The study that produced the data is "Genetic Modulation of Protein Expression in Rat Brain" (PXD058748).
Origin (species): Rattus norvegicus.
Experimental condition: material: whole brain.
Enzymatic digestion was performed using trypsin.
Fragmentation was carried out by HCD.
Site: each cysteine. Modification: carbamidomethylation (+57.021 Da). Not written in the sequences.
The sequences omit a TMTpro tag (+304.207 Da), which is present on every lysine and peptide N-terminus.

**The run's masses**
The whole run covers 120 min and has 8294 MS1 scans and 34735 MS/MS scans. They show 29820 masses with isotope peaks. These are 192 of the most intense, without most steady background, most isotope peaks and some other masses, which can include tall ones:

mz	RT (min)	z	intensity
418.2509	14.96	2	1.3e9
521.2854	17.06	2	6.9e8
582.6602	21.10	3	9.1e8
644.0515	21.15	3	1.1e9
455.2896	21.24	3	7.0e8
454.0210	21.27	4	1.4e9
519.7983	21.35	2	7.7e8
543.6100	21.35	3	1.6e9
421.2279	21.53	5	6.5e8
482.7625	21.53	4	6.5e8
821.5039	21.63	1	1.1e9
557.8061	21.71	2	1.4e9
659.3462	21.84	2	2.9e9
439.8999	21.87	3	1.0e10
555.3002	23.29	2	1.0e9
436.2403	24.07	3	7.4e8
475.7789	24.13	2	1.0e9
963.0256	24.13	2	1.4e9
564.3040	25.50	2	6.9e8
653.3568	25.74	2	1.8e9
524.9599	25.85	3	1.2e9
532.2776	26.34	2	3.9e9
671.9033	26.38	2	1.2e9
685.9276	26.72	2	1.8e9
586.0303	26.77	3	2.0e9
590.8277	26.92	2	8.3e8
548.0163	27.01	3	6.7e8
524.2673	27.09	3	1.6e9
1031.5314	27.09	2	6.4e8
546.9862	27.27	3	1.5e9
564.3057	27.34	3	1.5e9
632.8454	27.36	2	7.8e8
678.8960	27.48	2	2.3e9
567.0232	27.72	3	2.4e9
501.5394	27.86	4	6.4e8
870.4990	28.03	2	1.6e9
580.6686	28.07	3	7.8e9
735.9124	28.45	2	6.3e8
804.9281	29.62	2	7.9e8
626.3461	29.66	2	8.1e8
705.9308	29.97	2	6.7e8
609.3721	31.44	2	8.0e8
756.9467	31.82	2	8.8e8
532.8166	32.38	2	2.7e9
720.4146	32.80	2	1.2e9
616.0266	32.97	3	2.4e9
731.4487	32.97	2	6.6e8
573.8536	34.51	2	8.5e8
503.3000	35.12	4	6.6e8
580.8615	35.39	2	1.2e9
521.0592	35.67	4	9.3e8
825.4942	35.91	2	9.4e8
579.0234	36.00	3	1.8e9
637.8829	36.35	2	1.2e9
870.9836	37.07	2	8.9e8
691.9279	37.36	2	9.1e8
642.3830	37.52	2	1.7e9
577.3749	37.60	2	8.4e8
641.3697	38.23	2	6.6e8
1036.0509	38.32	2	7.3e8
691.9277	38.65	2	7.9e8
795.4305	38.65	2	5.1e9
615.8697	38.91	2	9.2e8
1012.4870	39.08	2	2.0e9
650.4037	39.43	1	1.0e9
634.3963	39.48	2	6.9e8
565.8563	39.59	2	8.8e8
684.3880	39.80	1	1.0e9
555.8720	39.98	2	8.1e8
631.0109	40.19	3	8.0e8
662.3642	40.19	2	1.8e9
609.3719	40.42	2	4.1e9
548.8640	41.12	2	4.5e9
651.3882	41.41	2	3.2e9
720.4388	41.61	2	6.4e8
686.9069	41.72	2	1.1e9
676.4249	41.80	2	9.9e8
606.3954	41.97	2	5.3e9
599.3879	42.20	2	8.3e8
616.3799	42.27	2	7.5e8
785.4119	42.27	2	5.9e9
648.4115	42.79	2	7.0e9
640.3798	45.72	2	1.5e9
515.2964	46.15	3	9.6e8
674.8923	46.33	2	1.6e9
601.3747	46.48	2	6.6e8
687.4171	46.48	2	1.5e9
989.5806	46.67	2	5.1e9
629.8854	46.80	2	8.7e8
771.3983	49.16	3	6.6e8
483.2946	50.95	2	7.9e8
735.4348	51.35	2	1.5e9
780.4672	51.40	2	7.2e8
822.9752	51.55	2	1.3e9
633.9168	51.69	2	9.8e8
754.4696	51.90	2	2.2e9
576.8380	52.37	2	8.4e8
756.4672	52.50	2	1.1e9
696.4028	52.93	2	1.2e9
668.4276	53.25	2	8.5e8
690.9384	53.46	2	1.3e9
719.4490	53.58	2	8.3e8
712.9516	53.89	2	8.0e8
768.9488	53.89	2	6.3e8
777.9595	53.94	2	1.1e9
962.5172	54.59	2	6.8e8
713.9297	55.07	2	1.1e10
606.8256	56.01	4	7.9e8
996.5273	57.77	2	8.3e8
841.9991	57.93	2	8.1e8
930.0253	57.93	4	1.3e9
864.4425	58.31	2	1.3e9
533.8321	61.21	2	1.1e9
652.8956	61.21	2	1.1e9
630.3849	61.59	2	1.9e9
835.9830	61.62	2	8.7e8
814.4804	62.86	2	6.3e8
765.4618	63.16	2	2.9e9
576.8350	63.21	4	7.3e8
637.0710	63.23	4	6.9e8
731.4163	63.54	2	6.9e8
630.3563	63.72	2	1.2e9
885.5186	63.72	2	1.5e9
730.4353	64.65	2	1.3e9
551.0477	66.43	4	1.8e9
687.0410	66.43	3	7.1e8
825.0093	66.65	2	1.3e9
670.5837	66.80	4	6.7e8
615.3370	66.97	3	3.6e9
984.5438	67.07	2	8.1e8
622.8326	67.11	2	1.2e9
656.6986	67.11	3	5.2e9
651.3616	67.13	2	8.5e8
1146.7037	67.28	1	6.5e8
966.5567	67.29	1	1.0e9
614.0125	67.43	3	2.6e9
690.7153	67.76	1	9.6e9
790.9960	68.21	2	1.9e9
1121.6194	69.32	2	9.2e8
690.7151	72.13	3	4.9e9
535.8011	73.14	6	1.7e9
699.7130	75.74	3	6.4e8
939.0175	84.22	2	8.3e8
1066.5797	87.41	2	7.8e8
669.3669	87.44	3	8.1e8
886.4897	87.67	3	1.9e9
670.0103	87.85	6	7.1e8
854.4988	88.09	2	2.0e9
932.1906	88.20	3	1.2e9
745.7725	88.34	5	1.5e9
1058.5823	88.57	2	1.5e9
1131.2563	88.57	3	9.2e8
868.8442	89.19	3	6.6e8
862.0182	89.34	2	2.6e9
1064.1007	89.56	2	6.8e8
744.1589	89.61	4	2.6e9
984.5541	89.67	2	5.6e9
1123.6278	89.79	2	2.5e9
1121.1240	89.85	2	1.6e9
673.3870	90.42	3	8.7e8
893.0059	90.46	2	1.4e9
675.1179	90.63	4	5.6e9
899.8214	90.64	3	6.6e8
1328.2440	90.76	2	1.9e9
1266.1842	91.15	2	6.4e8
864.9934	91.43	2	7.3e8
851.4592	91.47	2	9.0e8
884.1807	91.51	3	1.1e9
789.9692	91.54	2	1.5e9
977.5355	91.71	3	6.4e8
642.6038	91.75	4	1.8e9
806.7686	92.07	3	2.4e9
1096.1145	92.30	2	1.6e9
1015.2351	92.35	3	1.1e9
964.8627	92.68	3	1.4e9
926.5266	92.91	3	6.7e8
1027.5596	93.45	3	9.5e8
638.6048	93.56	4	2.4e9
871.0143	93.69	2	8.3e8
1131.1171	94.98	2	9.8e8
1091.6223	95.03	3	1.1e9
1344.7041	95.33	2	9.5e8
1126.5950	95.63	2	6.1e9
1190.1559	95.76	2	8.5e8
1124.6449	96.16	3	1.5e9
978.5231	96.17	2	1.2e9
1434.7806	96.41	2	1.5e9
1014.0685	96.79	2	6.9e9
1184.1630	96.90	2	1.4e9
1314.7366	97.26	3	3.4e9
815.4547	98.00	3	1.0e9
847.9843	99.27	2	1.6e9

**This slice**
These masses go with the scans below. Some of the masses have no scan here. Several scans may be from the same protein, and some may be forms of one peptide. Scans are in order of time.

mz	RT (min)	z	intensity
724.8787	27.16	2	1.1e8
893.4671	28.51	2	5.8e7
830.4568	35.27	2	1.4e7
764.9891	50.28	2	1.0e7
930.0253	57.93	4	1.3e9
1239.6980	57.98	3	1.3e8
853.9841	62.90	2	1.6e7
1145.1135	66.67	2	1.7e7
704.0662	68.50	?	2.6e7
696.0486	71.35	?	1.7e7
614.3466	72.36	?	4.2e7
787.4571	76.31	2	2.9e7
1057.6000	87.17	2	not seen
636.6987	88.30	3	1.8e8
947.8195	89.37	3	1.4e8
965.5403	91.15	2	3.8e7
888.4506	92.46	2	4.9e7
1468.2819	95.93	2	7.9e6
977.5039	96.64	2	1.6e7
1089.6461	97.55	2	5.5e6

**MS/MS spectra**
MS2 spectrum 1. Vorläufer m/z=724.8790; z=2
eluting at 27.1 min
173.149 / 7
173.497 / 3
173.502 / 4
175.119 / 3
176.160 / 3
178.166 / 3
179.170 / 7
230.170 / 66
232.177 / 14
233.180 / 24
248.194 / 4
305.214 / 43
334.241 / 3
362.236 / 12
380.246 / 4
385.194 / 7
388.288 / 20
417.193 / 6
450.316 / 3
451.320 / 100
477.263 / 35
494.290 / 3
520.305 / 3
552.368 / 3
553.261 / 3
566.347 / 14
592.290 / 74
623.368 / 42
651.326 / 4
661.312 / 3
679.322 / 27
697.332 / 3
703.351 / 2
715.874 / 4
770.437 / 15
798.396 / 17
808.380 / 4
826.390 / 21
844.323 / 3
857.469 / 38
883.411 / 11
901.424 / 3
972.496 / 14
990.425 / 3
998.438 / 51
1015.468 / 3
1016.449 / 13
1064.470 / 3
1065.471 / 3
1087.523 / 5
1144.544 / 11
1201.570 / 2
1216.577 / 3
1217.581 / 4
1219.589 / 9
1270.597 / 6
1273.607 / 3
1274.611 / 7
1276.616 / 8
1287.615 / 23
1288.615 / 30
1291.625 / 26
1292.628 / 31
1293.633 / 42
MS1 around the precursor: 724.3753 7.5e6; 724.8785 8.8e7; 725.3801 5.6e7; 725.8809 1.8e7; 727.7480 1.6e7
Assigned peaks: y1 at 451.320, y2 at 566.347, y3 at 623.368, y4 at 770.437, y5 at 857.469, y6 at 972.496, y7 at 1087.523, b1 at 362.236, b2 at 477.263, b3 at 592.290, b4 at 679.322, b5 at 826.390, b6 at 883.411, b7 at 998.438, b4-18 at 661.312, b5-18 at 808.380, a1 at 334.241, a4 at 651.326, a5 at 798.396, p-18^2+ at 715.874, intact tag at 305.214
Match: GDDSFGDK
Confidence: 99%

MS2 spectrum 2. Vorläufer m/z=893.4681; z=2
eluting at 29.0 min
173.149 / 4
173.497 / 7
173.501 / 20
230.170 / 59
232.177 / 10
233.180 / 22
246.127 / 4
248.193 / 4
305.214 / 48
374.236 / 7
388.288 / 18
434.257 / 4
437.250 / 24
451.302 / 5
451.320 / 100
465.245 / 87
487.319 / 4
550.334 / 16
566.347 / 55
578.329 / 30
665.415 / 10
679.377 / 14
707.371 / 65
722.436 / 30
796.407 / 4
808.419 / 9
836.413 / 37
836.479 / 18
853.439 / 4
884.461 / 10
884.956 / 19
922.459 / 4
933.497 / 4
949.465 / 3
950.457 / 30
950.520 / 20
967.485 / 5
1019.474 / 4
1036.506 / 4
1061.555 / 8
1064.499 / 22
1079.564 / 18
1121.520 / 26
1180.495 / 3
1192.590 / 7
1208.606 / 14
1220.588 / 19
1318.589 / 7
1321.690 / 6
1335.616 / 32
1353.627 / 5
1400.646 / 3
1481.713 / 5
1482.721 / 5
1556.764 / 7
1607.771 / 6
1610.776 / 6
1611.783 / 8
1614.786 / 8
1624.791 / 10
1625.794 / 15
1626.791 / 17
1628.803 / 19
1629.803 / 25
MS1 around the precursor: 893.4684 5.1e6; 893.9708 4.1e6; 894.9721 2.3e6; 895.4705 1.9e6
Assigned peaks: y1 at 451.320, y2 at 566.347, y3 at 665.415, y4 at 722.436, y5 at 836.479, y6 at 950.520, y7 at 1079.564, y8 at 1208.606, y9 at 1321.690, b1 at 465.245, b2 at 578.329, b3 at 707.371, b4 at 836.413, b5 at 950.457, b6 at 1064.499, b7 at 1121.520, b8 at 1220.588, b9 at 1335.616, y6-17 at 933.497, y7-18 at 1061.555, b9-17 at 1318.589, a1 at 437.250, a2 at 550.334, a3 at 679.377, a4 at 808.419, a5 at 922.459, a6 at 1036.506, a8 at 1192.590, p-18^2+ at 884.461, p-17^2+ at 884.956, intact tag at 305.214
Match: CLEENNGVDK
Confidence: 70%
Also possible: CIEENNGVDK (prob. 30%)
The sequence fits with Ile and with Leu.

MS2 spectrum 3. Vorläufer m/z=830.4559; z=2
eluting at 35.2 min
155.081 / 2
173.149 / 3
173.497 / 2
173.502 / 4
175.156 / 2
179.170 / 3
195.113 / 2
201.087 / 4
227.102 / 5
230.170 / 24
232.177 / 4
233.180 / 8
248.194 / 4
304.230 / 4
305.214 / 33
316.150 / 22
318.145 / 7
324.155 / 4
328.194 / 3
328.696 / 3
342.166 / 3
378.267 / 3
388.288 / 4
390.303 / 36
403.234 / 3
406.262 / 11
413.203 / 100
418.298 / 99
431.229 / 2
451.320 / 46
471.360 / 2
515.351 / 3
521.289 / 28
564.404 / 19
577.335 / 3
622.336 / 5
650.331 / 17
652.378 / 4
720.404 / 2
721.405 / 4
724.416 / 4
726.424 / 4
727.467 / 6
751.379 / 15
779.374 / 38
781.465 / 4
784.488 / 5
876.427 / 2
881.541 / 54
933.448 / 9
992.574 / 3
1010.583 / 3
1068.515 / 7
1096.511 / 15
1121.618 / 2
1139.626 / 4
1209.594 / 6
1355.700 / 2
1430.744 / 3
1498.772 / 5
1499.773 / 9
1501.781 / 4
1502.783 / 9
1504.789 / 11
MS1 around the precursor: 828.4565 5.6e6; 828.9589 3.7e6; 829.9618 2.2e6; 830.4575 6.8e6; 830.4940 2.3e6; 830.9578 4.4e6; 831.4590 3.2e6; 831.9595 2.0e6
Assigned peaks: y1 at 451.320, y2 at 564.404, y3 at 727.467, y4 at 784.488, y5 at 881.541, y6 at 1010.583, y7 at 1139.626, b1 at 406.262, b2 at 521.289, b3 at 650.331, b4 at 779.374, b5 at 876.427, b6 at 933.448, b7 at 1096.511, b8 at 1209.594, y6-18 at 992.574, y7-18 at 1121.618, a1 at 378.267, a3 at 622.336, a4 at 751.379, a7 at 1068.515, internal PGY at 318.145, internal PGYI at 431.229, intact tag at 305.214
Match: TDEEPGYIK
Confidence: 99%

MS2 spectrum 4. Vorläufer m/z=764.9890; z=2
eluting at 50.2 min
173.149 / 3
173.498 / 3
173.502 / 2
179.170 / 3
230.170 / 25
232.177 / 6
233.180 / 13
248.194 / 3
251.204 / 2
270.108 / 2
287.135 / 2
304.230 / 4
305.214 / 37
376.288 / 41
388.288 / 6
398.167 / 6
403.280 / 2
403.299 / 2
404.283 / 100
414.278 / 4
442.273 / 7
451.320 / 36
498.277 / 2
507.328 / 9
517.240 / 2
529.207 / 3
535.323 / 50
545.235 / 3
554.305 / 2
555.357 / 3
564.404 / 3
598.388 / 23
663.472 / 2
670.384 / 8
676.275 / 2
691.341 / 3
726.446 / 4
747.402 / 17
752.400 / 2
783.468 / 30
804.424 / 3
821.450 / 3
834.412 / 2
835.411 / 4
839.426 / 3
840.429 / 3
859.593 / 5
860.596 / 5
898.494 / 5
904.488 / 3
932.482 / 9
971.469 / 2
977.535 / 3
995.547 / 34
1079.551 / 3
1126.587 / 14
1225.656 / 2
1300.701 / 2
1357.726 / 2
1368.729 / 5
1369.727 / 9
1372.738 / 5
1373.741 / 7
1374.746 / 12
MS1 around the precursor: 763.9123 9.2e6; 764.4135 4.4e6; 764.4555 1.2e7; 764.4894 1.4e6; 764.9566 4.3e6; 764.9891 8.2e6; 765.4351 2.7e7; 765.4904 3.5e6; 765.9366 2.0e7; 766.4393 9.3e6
Assigned peaks: y1 at 451.320, y2 at 564.404, y3 at 663.472, y5 at 859.593, b1 at 442.273, b2 at 555.357, b3 at 670.384, a1 at 414.278, intact tag at 305.214, y5 iso1 at 860.596
Match: HIDPVVLK
Confidence: 90%

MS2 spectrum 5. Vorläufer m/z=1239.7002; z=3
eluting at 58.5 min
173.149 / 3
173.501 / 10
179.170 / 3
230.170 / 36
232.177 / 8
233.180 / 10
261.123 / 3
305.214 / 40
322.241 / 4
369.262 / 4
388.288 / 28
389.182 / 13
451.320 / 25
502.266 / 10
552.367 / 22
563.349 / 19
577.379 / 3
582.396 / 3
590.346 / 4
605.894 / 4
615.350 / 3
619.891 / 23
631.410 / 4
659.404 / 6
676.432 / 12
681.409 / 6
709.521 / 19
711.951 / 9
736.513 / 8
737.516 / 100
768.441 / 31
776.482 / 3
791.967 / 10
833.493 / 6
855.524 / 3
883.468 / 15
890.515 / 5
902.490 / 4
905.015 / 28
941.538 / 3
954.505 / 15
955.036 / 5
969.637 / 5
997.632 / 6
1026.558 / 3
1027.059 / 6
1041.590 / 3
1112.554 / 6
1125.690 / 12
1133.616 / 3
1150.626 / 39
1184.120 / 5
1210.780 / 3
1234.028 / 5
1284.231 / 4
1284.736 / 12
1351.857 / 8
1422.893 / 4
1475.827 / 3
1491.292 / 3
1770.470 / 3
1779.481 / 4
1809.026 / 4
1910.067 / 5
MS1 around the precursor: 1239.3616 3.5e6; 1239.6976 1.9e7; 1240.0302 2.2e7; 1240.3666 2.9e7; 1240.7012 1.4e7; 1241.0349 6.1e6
Assigned peaks: y1 at 451.320, y2 at 552.367, y3 at 681.409, y4 at 768.441, y5 at 883.468, y6 at 954.505, y8 at 1150.626, y9^2+ at 791.967, y11 at 1809.026, y11^2+ at 905.015, y13^2+ at 1026.558, b1 at 737.516, b1^2+ at 369.262, b3 at 997.632, b4 at 1125.690, b4^2+ at 563.349, b5^2+ at 619.891, b6 at 1351.857, b6^2+ at 676.432, b7 at 1422.893, b7^2+ at 711.951, b9^2+ at 833.493, b10^2+ at 890.515, b11^2+ at 955.036, b14^2+ at 1284.231, a1 at 709.521, a3 at 969.637, p-17^3+ at 1234.028, internal PY at 261.123, internal PYQ at 389.182, internal PYQL at 502.266, internal PYQLI at 615.350, internal PEK at 659.404, internal PEKPV at 855.524, intact tag at 305.214, y13^2+ iso1 at 1027.059
Match: KPYQLIAQDNEPEKPVADSETK
Confidence: 99%

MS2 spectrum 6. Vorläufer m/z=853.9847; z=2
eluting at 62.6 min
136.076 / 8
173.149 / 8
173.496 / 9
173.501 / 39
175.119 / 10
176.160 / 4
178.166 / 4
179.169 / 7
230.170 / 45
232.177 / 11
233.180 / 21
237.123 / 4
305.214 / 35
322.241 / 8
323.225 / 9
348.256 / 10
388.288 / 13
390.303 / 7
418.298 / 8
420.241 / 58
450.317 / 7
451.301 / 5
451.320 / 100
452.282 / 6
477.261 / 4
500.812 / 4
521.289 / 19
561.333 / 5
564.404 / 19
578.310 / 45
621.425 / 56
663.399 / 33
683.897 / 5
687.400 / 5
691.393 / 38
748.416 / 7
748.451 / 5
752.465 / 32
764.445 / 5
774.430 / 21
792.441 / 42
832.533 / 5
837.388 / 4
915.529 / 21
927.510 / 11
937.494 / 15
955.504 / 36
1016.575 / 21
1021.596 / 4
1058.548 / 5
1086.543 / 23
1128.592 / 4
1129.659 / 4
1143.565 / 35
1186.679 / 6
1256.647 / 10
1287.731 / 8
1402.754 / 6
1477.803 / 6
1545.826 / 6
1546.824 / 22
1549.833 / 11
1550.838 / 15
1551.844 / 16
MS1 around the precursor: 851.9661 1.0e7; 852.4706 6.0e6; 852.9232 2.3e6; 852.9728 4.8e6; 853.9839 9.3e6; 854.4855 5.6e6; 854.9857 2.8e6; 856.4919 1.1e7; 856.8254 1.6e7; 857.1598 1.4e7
Assigned peaks: y1 at 451.320, y2 at 564.404, y3 at 621.425, y4 at 752.465, y5 at 915.529, y6 at 1016.575, y7 at 1129.659, y8 at 1186.679, y9 at 1287.731, b1 at 420.241, b2 at 521.289, b3 at 578.310, b4 at 691.393, b5 at 792.441, b6 at 955.504, b7 at 1086.543, b8 at 1143.565, b9 at 1256.647, b5-18 at 774.430, b6-18 at 937.494, a4 at 663.399, a5 at 764.445, a6 at 927.510, a7 at 1058.548, imm(Y) at 136.076, intact tag at 305.214
Match: DTGITYMGIK
Confidence: 99%

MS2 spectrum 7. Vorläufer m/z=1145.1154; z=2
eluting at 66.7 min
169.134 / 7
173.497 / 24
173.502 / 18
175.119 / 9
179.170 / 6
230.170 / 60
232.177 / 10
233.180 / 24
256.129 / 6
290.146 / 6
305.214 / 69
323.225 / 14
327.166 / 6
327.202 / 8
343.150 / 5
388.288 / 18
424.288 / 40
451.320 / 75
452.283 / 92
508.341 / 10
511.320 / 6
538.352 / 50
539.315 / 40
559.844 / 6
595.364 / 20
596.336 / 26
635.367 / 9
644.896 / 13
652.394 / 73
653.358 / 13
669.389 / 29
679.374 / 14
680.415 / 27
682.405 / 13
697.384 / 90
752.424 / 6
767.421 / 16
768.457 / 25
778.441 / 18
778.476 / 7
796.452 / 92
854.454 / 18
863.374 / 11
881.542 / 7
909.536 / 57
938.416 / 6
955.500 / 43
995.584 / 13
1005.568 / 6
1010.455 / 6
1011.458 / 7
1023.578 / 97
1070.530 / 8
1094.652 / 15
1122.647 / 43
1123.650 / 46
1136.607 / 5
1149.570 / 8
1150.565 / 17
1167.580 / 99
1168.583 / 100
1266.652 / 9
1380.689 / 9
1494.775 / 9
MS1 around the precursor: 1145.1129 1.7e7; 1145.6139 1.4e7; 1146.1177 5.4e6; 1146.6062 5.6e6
Assigned peaks: y1 at 451.320, y2 at 538.352, y3 at 652.394, y4 at 767.421, y5 at 854.454, y6 at 955.500, y7 at 1070.530, y8 at 1167.580, y9 at 1266.652, y10 at 1380.689, b1 at 452.283, b2 at 539.315, b3 at 596.336, b4 at 697.384, b5 at 796.452, b6 at 909.536, b7 at 1023.578, b8 at 1122.647, y3-17 at 635.367, y8-18 at 1149.570, b4-18 at 679.374, b5-18 at 778.441, b7-18 at 1005.568, a1 at 424.288, a2 at 511.320, a4 at 669.389, a5 at 768.457, a6 at 881.542, a7 at 995.584, a8 at 1094.652, p-17^2+ at 1136.607, internal VLN at 327.202, intact tag at 305.214, b8 iso1 at 1123.650, y8 iso1 at 1168.583
Match: FSGTVLNVPDTSDNSK
Confidence: 99%

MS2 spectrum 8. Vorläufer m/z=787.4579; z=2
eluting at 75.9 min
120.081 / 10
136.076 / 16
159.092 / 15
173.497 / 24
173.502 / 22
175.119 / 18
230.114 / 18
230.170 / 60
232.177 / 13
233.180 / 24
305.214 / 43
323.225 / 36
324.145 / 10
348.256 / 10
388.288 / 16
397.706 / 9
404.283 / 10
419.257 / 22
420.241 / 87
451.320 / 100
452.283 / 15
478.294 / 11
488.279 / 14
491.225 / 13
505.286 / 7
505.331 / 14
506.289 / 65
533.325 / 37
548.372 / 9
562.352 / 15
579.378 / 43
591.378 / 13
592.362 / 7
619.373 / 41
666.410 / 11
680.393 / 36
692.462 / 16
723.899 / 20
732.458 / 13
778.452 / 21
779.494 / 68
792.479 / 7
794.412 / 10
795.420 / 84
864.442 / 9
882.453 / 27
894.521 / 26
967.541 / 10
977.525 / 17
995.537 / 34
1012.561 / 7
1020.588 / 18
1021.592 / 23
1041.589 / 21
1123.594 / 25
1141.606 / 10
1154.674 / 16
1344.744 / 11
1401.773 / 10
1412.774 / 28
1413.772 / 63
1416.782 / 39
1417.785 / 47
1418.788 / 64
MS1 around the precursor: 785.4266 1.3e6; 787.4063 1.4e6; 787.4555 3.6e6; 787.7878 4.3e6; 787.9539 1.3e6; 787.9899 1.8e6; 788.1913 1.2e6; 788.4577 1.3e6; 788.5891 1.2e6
Assigned peaks: y1 at 451.320, y2 at 579.378, y3 at 692.462, y4 at 779.494, y5 at 894.521, y6 at 1041.589, y7 at 1154.674, b1 at 420.241, b2 at 533.325, b3 at 680.393, b4 at 795.420, b5 at 882.453, b6 at 995.537, b7 at 1123.594, y2-17 at 562.352, b5-18 at 864.442, b6-18 at 977.525, a2 at 505.331, a6 at 967.541, p-18^2+ at 778.452, imm(F) at 120.081, intact tag at 305.214
Match: DIFDSLQK
Confidence: 99%

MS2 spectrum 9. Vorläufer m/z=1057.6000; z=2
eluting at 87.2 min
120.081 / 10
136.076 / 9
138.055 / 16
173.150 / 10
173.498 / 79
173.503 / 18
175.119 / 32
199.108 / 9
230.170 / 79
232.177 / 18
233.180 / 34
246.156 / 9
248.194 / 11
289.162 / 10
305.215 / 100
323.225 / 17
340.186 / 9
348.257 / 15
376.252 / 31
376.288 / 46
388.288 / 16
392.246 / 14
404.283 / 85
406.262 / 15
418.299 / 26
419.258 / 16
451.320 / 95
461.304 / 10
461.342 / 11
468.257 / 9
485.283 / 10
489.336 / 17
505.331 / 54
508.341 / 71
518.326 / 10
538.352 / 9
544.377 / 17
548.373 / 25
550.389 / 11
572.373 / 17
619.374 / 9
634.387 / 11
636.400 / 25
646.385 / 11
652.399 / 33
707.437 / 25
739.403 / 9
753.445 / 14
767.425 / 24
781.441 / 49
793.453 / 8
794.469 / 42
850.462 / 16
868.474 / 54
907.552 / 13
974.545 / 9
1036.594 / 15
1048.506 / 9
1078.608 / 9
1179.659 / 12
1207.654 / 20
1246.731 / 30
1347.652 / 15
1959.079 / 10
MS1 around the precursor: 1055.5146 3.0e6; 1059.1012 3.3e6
Assigned peaks: y1 at 451.320, y2 at 508.341, y3 at 636.400, y4 at 707.437, y5 at 794.469, y6 at 907.552, y7 at 1036.594, y9 at 1246.731, b1 at 404.283, b2 at 505.331, b3 at 652.399, b4 at 781.441, b5 at 868.474, b7 at 1078.608, b8 at 1207.654, y3-17 at 619.374, b3-18 at 634.387, b5-18 at 850.462, a1 at 376.288, a4 at 753.445, a8 at 1179.659, internal PLE at 340.186, imm(F) at 120.081, intact tag at 305.215
Match: VTFESPLELSAQGK
Confidence: 99%

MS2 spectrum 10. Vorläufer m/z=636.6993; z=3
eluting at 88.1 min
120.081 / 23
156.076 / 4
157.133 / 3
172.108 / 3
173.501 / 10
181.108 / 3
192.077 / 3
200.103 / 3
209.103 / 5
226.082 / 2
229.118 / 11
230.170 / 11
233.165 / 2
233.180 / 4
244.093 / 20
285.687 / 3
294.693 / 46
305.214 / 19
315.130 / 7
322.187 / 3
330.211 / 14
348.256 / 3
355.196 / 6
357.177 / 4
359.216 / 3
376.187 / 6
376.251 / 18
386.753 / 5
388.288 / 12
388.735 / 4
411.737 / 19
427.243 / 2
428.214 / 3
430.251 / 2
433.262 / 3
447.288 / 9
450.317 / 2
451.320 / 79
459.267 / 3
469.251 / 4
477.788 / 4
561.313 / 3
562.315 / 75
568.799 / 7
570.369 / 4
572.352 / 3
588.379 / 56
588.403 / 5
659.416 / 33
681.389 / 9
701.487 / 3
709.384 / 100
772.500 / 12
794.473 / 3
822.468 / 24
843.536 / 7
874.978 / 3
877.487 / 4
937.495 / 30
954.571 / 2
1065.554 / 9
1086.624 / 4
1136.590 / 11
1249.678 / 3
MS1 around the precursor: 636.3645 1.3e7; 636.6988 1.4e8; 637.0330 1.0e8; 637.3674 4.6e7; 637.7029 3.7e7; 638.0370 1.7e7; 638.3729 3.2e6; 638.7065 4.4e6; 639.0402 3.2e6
Assigned peaks: y1 at 451.320, y2 at 588.379, y2^2+ at 294.693, y3 at 659.416, y3^2+ at 330.211, y4 at 772.500, y4^2+ at 386.753, y5 at 843.536, y7 at 1086.624, b1 at 376.251, b2 at 447.288, b3 at 562.315, b4 at 709.384, b5 at 822.468, b6 at 937.495, b7 at 1065.554, b8 at 1136.590, b9 at 1249.678, y2-18 at 570.369, y6-17 at 954.571, y6-17^2+ at 477.788, a1 at 348.256, a4 at 681.389, a5 at 794.473, internal QA-28 at 172.108, internal AH-28 at 181.108, internal QA at 200.103, internal AH at 209.103, internal ID at 229.118, internal DQ at 244.093, internal DQA at 315.130, internal LAH at 322.187, internal IDQ at 357.177, internal DFI at 376.187, internal IDQA at 428.214, imm(F) at 120.081, intact tag at 305.214
Match: AADFIDQALAHK
Confidence: 99%

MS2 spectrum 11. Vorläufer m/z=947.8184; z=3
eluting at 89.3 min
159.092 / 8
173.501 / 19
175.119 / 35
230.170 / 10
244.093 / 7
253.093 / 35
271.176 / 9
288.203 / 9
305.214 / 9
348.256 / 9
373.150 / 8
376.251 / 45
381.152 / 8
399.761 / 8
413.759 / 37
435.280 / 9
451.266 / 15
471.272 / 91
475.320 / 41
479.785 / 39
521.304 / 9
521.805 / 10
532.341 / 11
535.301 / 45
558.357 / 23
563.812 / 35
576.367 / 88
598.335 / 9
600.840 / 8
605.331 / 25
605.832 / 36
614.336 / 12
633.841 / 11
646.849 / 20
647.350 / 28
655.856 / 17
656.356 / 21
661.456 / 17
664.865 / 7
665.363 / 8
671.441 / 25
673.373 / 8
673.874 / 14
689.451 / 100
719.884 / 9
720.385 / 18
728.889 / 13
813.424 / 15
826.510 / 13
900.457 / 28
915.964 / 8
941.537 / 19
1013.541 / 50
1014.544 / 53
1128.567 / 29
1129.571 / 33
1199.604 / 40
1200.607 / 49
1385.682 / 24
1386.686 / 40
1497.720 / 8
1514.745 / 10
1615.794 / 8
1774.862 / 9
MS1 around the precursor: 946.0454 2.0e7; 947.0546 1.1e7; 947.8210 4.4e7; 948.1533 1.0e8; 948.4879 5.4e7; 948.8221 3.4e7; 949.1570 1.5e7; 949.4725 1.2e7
Assigned peaks: y1 at 175.119, y2 at 288.203, y3 at 451.266, y4 at 598.335, y6 at 813.424, y7 at 900.457, y8 at 1013.541, y9 at 1128.567, y10 at 1199.604, y11 at 1385.682, b1 at 376.251, b2 at 475.320, b3 at 576.367, b4 at 689.451, b5 at 826.510, b5^2+ at 413.759, b6 at 941.537, b6^2+ at 471.272, b7^2+ at 535.301, b8^2+ at 563.812, b9^2+ at 614.336, b10^2+ at 664.865, b11^2+ at 728.889, y2-17 at 271.176, b3-18 at 558.357, b4-18 at 671.441, b9-18^2+ at 605.331, b10-18^2+ at 655.856, b11-18^2+ at 719.884, a1 at 348.256, a4 at 661.456, internal DQ at 244.093, internal HD at 253.093, internal WAD at 373.150, internal HDQ at 381.152, imm(W) at 159.092, intact tag at 305.214, b9-18^2+ iso1 at 605.832, b10-18^2+ iso1 at 656.356, b10^2+ iso1 at 665.363, y8 iso1 at 1014.544, y9 iso1 at 1129.571, y10 iso1 at 1200.607, y11 iso1 at 1386.686
Match: AVTLHDQGTTQWADLSSQFYLR
Confidence: 99%

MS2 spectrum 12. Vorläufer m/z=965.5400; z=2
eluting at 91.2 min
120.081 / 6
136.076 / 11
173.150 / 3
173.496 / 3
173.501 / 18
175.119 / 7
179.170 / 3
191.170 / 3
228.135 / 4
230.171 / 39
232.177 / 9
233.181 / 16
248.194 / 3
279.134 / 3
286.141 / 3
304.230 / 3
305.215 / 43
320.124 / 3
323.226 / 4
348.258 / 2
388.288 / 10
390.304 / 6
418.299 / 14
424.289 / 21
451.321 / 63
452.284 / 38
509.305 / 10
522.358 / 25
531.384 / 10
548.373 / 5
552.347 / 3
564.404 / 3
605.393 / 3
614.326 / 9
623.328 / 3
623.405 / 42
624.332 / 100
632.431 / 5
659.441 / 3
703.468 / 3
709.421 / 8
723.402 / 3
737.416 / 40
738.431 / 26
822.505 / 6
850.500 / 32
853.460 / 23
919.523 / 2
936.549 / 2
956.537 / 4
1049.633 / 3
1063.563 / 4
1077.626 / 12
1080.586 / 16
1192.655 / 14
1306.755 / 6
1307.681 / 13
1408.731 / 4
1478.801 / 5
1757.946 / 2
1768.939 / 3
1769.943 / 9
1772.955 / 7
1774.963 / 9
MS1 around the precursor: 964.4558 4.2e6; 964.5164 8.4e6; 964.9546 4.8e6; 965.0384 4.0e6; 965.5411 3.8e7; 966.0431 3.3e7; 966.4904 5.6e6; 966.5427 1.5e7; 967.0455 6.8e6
Assigned peaks: y1 at 451.321, y2 at 522.358, y3 at 623.405, y4 at 738.431, y5 at 853.460, y7 at 1080.586, y9 at 1306.755, y11 at 1478.801, b1 at 452.284, b2 at 509.305, b3 at 624.332, b4 at 737.416, b5 at 850.500, b7 at 1077.626, b8 at 1192.655, b9 at 1307.681, b10 at 1408.731, y3-18 at 605.393, y7-17 at 1063.563, a1 at 424.289, a4 at 709.421, a5 at 822.505, a7 at 1049.633, p-18^2+ at 956.537, internal LN at 228.135, internal GDL at 286.141, imm(F) at 120.081, intact tag at 305.215
Match: FGDLLNIDDTAK
Confidence: 99%

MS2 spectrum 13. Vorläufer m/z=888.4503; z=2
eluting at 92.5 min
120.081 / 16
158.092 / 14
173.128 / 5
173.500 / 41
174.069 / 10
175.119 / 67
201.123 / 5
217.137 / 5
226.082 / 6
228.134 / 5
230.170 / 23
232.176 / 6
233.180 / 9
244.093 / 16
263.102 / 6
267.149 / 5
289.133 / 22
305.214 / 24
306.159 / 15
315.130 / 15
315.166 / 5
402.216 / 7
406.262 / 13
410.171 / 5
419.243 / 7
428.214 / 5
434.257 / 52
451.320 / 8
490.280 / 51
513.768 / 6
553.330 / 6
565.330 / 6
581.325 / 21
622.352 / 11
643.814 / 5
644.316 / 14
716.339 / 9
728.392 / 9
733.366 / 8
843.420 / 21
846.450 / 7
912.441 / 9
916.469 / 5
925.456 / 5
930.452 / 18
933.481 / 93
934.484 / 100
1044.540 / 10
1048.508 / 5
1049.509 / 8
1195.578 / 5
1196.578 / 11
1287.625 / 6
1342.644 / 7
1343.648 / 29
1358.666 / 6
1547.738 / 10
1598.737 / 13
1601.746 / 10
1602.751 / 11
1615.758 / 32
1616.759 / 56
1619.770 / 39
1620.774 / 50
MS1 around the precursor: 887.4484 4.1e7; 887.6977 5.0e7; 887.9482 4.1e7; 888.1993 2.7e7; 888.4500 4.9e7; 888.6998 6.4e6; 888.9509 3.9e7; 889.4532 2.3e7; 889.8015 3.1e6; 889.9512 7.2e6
Assigned peaks: y1 at 175.119, y2 at 306.159, y3 at 419.243, y4 at 490.280, y6 at 733.366, y7 at 846.450, y8 at 933.481, y9 at 1048.508, y10 at 1195.578, y11 at 1342.644, b1 at 434.257, b2 at 581.325, b3 at 728.392, b4 at 843.420, b5 at 930.452, y1-17 at 158.092, y2-17 at 289.133, y3-17 at 402.216, y6-17 at 716.339, b5-18 at 912.441, a1 at 406.262, a2 at 553.330, internal SL-28 at 173.128, internal SL at 201.123, internal NE-18 at 226.082, internal LN at 228.134, internal NE at 244.093, internal FD at 263.102, internal NEA at 315.130, internal SLN at 315.166, internal FFD at 410.171, internal LNEA at 428.214, imm(F) at 120.081, intact tag at 305.214, y8 iso1 at 934.484
Match: EFFDSLNEAIMR
Confidence: 99%

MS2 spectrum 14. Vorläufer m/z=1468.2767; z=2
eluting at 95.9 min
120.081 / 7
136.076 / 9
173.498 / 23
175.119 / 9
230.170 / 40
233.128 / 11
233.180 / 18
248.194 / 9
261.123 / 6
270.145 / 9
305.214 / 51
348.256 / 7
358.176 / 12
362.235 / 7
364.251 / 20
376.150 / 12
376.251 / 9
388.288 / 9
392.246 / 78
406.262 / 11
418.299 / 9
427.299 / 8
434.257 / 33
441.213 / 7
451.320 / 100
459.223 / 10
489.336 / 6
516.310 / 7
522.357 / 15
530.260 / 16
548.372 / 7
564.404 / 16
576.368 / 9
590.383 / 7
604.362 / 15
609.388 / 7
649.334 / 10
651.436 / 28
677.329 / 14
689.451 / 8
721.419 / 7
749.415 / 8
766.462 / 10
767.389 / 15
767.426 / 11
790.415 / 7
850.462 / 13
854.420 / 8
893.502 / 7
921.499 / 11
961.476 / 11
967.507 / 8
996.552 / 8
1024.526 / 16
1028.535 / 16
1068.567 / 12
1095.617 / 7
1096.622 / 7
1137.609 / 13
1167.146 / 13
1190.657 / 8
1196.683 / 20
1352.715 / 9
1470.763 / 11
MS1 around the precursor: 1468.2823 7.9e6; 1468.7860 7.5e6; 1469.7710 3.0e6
Assigned peaks: y1 at 451.320, y2 at 564.404, y3 at 651.436, y4 at 766.462, y6 at 996.552, y7 at 1095.617, y10 at 1470.763, b1 at 392.246, b4 at 749.415, b5 at 850.462, b6 at 921.499, b7 at 1068.567, b10 at 1352.715, a1 at 364.251, a4 at 721.419, a6 at 893.502, internal PPY at 358.176, internal PYD at 376.150, internal PPYT at 459.223, internal PPYTA at 530.260, internal PPYTAF at 677.329, imm(F) at 120.081, imm(Y) at 136.076, intact tag at 305.214, y7 iso1 at 1096.622
Match: SPPYTAFLGNLPYDVTEDSIK
Confidence: 99%

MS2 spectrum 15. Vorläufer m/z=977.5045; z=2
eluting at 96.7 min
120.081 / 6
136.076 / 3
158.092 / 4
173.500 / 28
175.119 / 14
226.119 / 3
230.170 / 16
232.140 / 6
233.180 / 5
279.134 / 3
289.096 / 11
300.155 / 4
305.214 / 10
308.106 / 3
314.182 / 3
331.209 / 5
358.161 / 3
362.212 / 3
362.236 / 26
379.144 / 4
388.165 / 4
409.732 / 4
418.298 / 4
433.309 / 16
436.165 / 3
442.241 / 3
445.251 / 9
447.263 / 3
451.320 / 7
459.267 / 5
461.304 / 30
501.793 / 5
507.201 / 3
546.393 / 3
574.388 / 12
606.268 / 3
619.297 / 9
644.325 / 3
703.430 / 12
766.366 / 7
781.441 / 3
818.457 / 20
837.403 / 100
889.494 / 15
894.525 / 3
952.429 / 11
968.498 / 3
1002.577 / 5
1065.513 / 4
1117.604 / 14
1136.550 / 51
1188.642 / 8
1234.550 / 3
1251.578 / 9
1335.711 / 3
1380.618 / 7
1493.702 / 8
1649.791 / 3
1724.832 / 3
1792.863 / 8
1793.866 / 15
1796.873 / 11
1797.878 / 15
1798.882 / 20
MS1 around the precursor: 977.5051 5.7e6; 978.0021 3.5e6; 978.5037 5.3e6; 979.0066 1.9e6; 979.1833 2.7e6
Assigned peaks: y1 at 175.119, y2 at 232.140, y3 at 331.209, y4 at 459.267, y5 at 619.297, y6 at 766.366, y7 at 837.403, y8 at 952.429, y9 at 1065.513, y10 at 1136.550, y11 at 1251.578, y12 at 1380.618, y13 at 1493.702, b1 at 362.236, b2 at 461.304, b3 at 574.388, b4 at 703.430, b5 at 818.457, b6 at 889.494, b7 at 1002.577, b8 at 1117.604, b9 at 1188.642, b10 at 1335.711, y1-17 at 158.092, y3-17 at 314.182, y4-17 at 442.241, y11-17 at 1234.550, a2 at 433.309, a3 at 546.393, p-18^2+ at 968.498, internal CQ at 289.096, internal DAL at 300.155, internal FC at 308.106, internal LED at 358.161, internal AFC at 379.144, internal CQV at 388.165, internal FCQ at 436.165, internal AFCQ at 507.201, imm(F) at 120.081, intact tag at 305.214
Match: GVLEDALDAFCQVGR
Confidence: 99%

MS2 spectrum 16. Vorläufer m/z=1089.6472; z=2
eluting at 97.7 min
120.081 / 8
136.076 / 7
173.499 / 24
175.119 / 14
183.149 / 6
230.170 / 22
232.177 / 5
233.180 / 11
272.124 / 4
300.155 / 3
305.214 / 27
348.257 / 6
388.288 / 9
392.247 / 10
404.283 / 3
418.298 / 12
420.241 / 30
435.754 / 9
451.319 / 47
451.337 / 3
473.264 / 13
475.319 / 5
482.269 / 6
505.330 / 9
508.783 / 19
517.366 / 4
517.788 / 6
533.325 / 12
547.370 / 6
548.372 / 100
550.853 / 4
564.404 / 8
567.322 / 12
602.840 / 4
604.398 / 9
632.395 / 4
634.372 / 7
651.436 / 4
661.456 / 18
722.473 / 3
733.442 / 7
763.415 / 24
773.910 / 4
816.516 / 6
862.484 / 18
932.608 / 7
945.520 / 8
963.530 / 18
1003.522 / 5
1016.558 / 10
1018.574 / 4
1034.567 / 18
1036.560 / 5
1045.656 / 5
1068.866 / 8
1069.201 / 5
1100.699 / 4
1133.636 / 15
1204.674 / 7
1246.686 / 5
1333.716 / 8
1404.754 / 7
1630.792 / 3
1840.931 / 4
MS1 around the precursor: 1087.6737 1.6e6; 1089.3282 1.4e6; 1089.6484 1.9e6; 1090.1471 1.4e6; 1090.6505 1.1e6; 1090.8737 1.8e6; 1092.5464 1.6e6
Assigned peaks: y1 at 451.319, y2 at 548.372, y3 at 661.456, y7 at 1045.656, b1 at 420.241, b2 at 533.325, b3 at 634.372, b4 at 763.415, b5 at 862.484, b6 at 963.530, b7 at 1034.567, b8 at 1133.636, b9 at 1204.674, b10 at 1333.716, b11 at 1404.754, b6-18 at 945.520, b7-18 at 1016.558, a1 at 392.247, a2 at 505.330, internal AEA at 272.124, internal VAE at 300.155, intact tag at 305.214
Match: DITEVTAVAEAILPK
Confidence: 99%

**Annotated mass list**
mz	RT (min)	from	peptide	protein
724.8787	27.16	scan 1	GDDSFGDK	Eif4b
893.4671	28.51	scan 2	CLEENNGVDK (I or L uncertain)	Slc1a3
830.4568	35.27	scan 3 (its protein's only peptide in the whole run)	TDEEPGYIK	Grin2b (rests on one peptide)
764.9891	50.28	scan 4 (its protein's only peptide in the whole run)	HIDPVVLK	Commd3 (rests on one peptide)
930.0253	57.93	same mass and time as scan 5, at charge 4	KPYQLIAQDNEPEKPVADSETK	Slc1a3
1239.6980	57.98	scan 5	KPYQLIAQDNEPEKPVADSETK	Slc1a3
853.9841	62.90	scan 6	DTGITYMGIK	Dusp3
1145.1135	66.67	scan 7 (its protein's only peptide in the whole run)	FSGTVLNVPDTSDNSK	Cdc42bpb (rests on one peptide)
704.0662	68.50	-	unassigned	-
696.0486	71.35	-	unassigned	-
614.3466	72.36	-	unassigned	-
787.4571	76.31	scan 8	DIFDSLQK	Prune1
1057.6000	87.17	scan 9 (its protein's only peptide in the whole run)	VTFESPLELSAQGK	Nsmf (rests on one peptide)
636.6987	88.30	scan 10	AADFIDQALAHK	Dusp3
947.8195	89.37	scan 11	AVTLHDQGTTQWADLSSQFYLR	Uba1
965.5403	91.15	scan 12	FGDLLNIDDTAK	Sorbs1
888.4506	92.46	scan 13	EFFDSLNEAIMR	Slc1a3
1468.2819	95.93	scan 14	SPPYTAFLGNLPYDVTEDSIK	Eif4b
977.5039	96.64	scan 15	GVLEDALDAFCQVGR	Slc35f6
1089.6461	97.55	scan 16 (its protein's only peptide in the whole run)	DITEVTAVAEAILPK	Ep400 (rests on one peptide)

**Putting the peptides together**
- Scans 1 and 14: 2 peptides of Eukaryotic translation initiation factor 4B (Eif4b, Q5RKG9). These scans cover residues 93-113 and 216-223 of its 611 residues.
- Scans 2, 5 and 13: 3 peptides of Excitatory amino acid transporter 1 (Slc1a3, P24942). These scans cover residues 269-280, 375-384 and 521-542 of its 543 residues.
- Scans 6 and 10: 2 peptides of Dual specificity protein phosphatase (Dusp3, A0ABK0LDS2). These scans cover residues 106-115 and 131-142 of its 212 residues.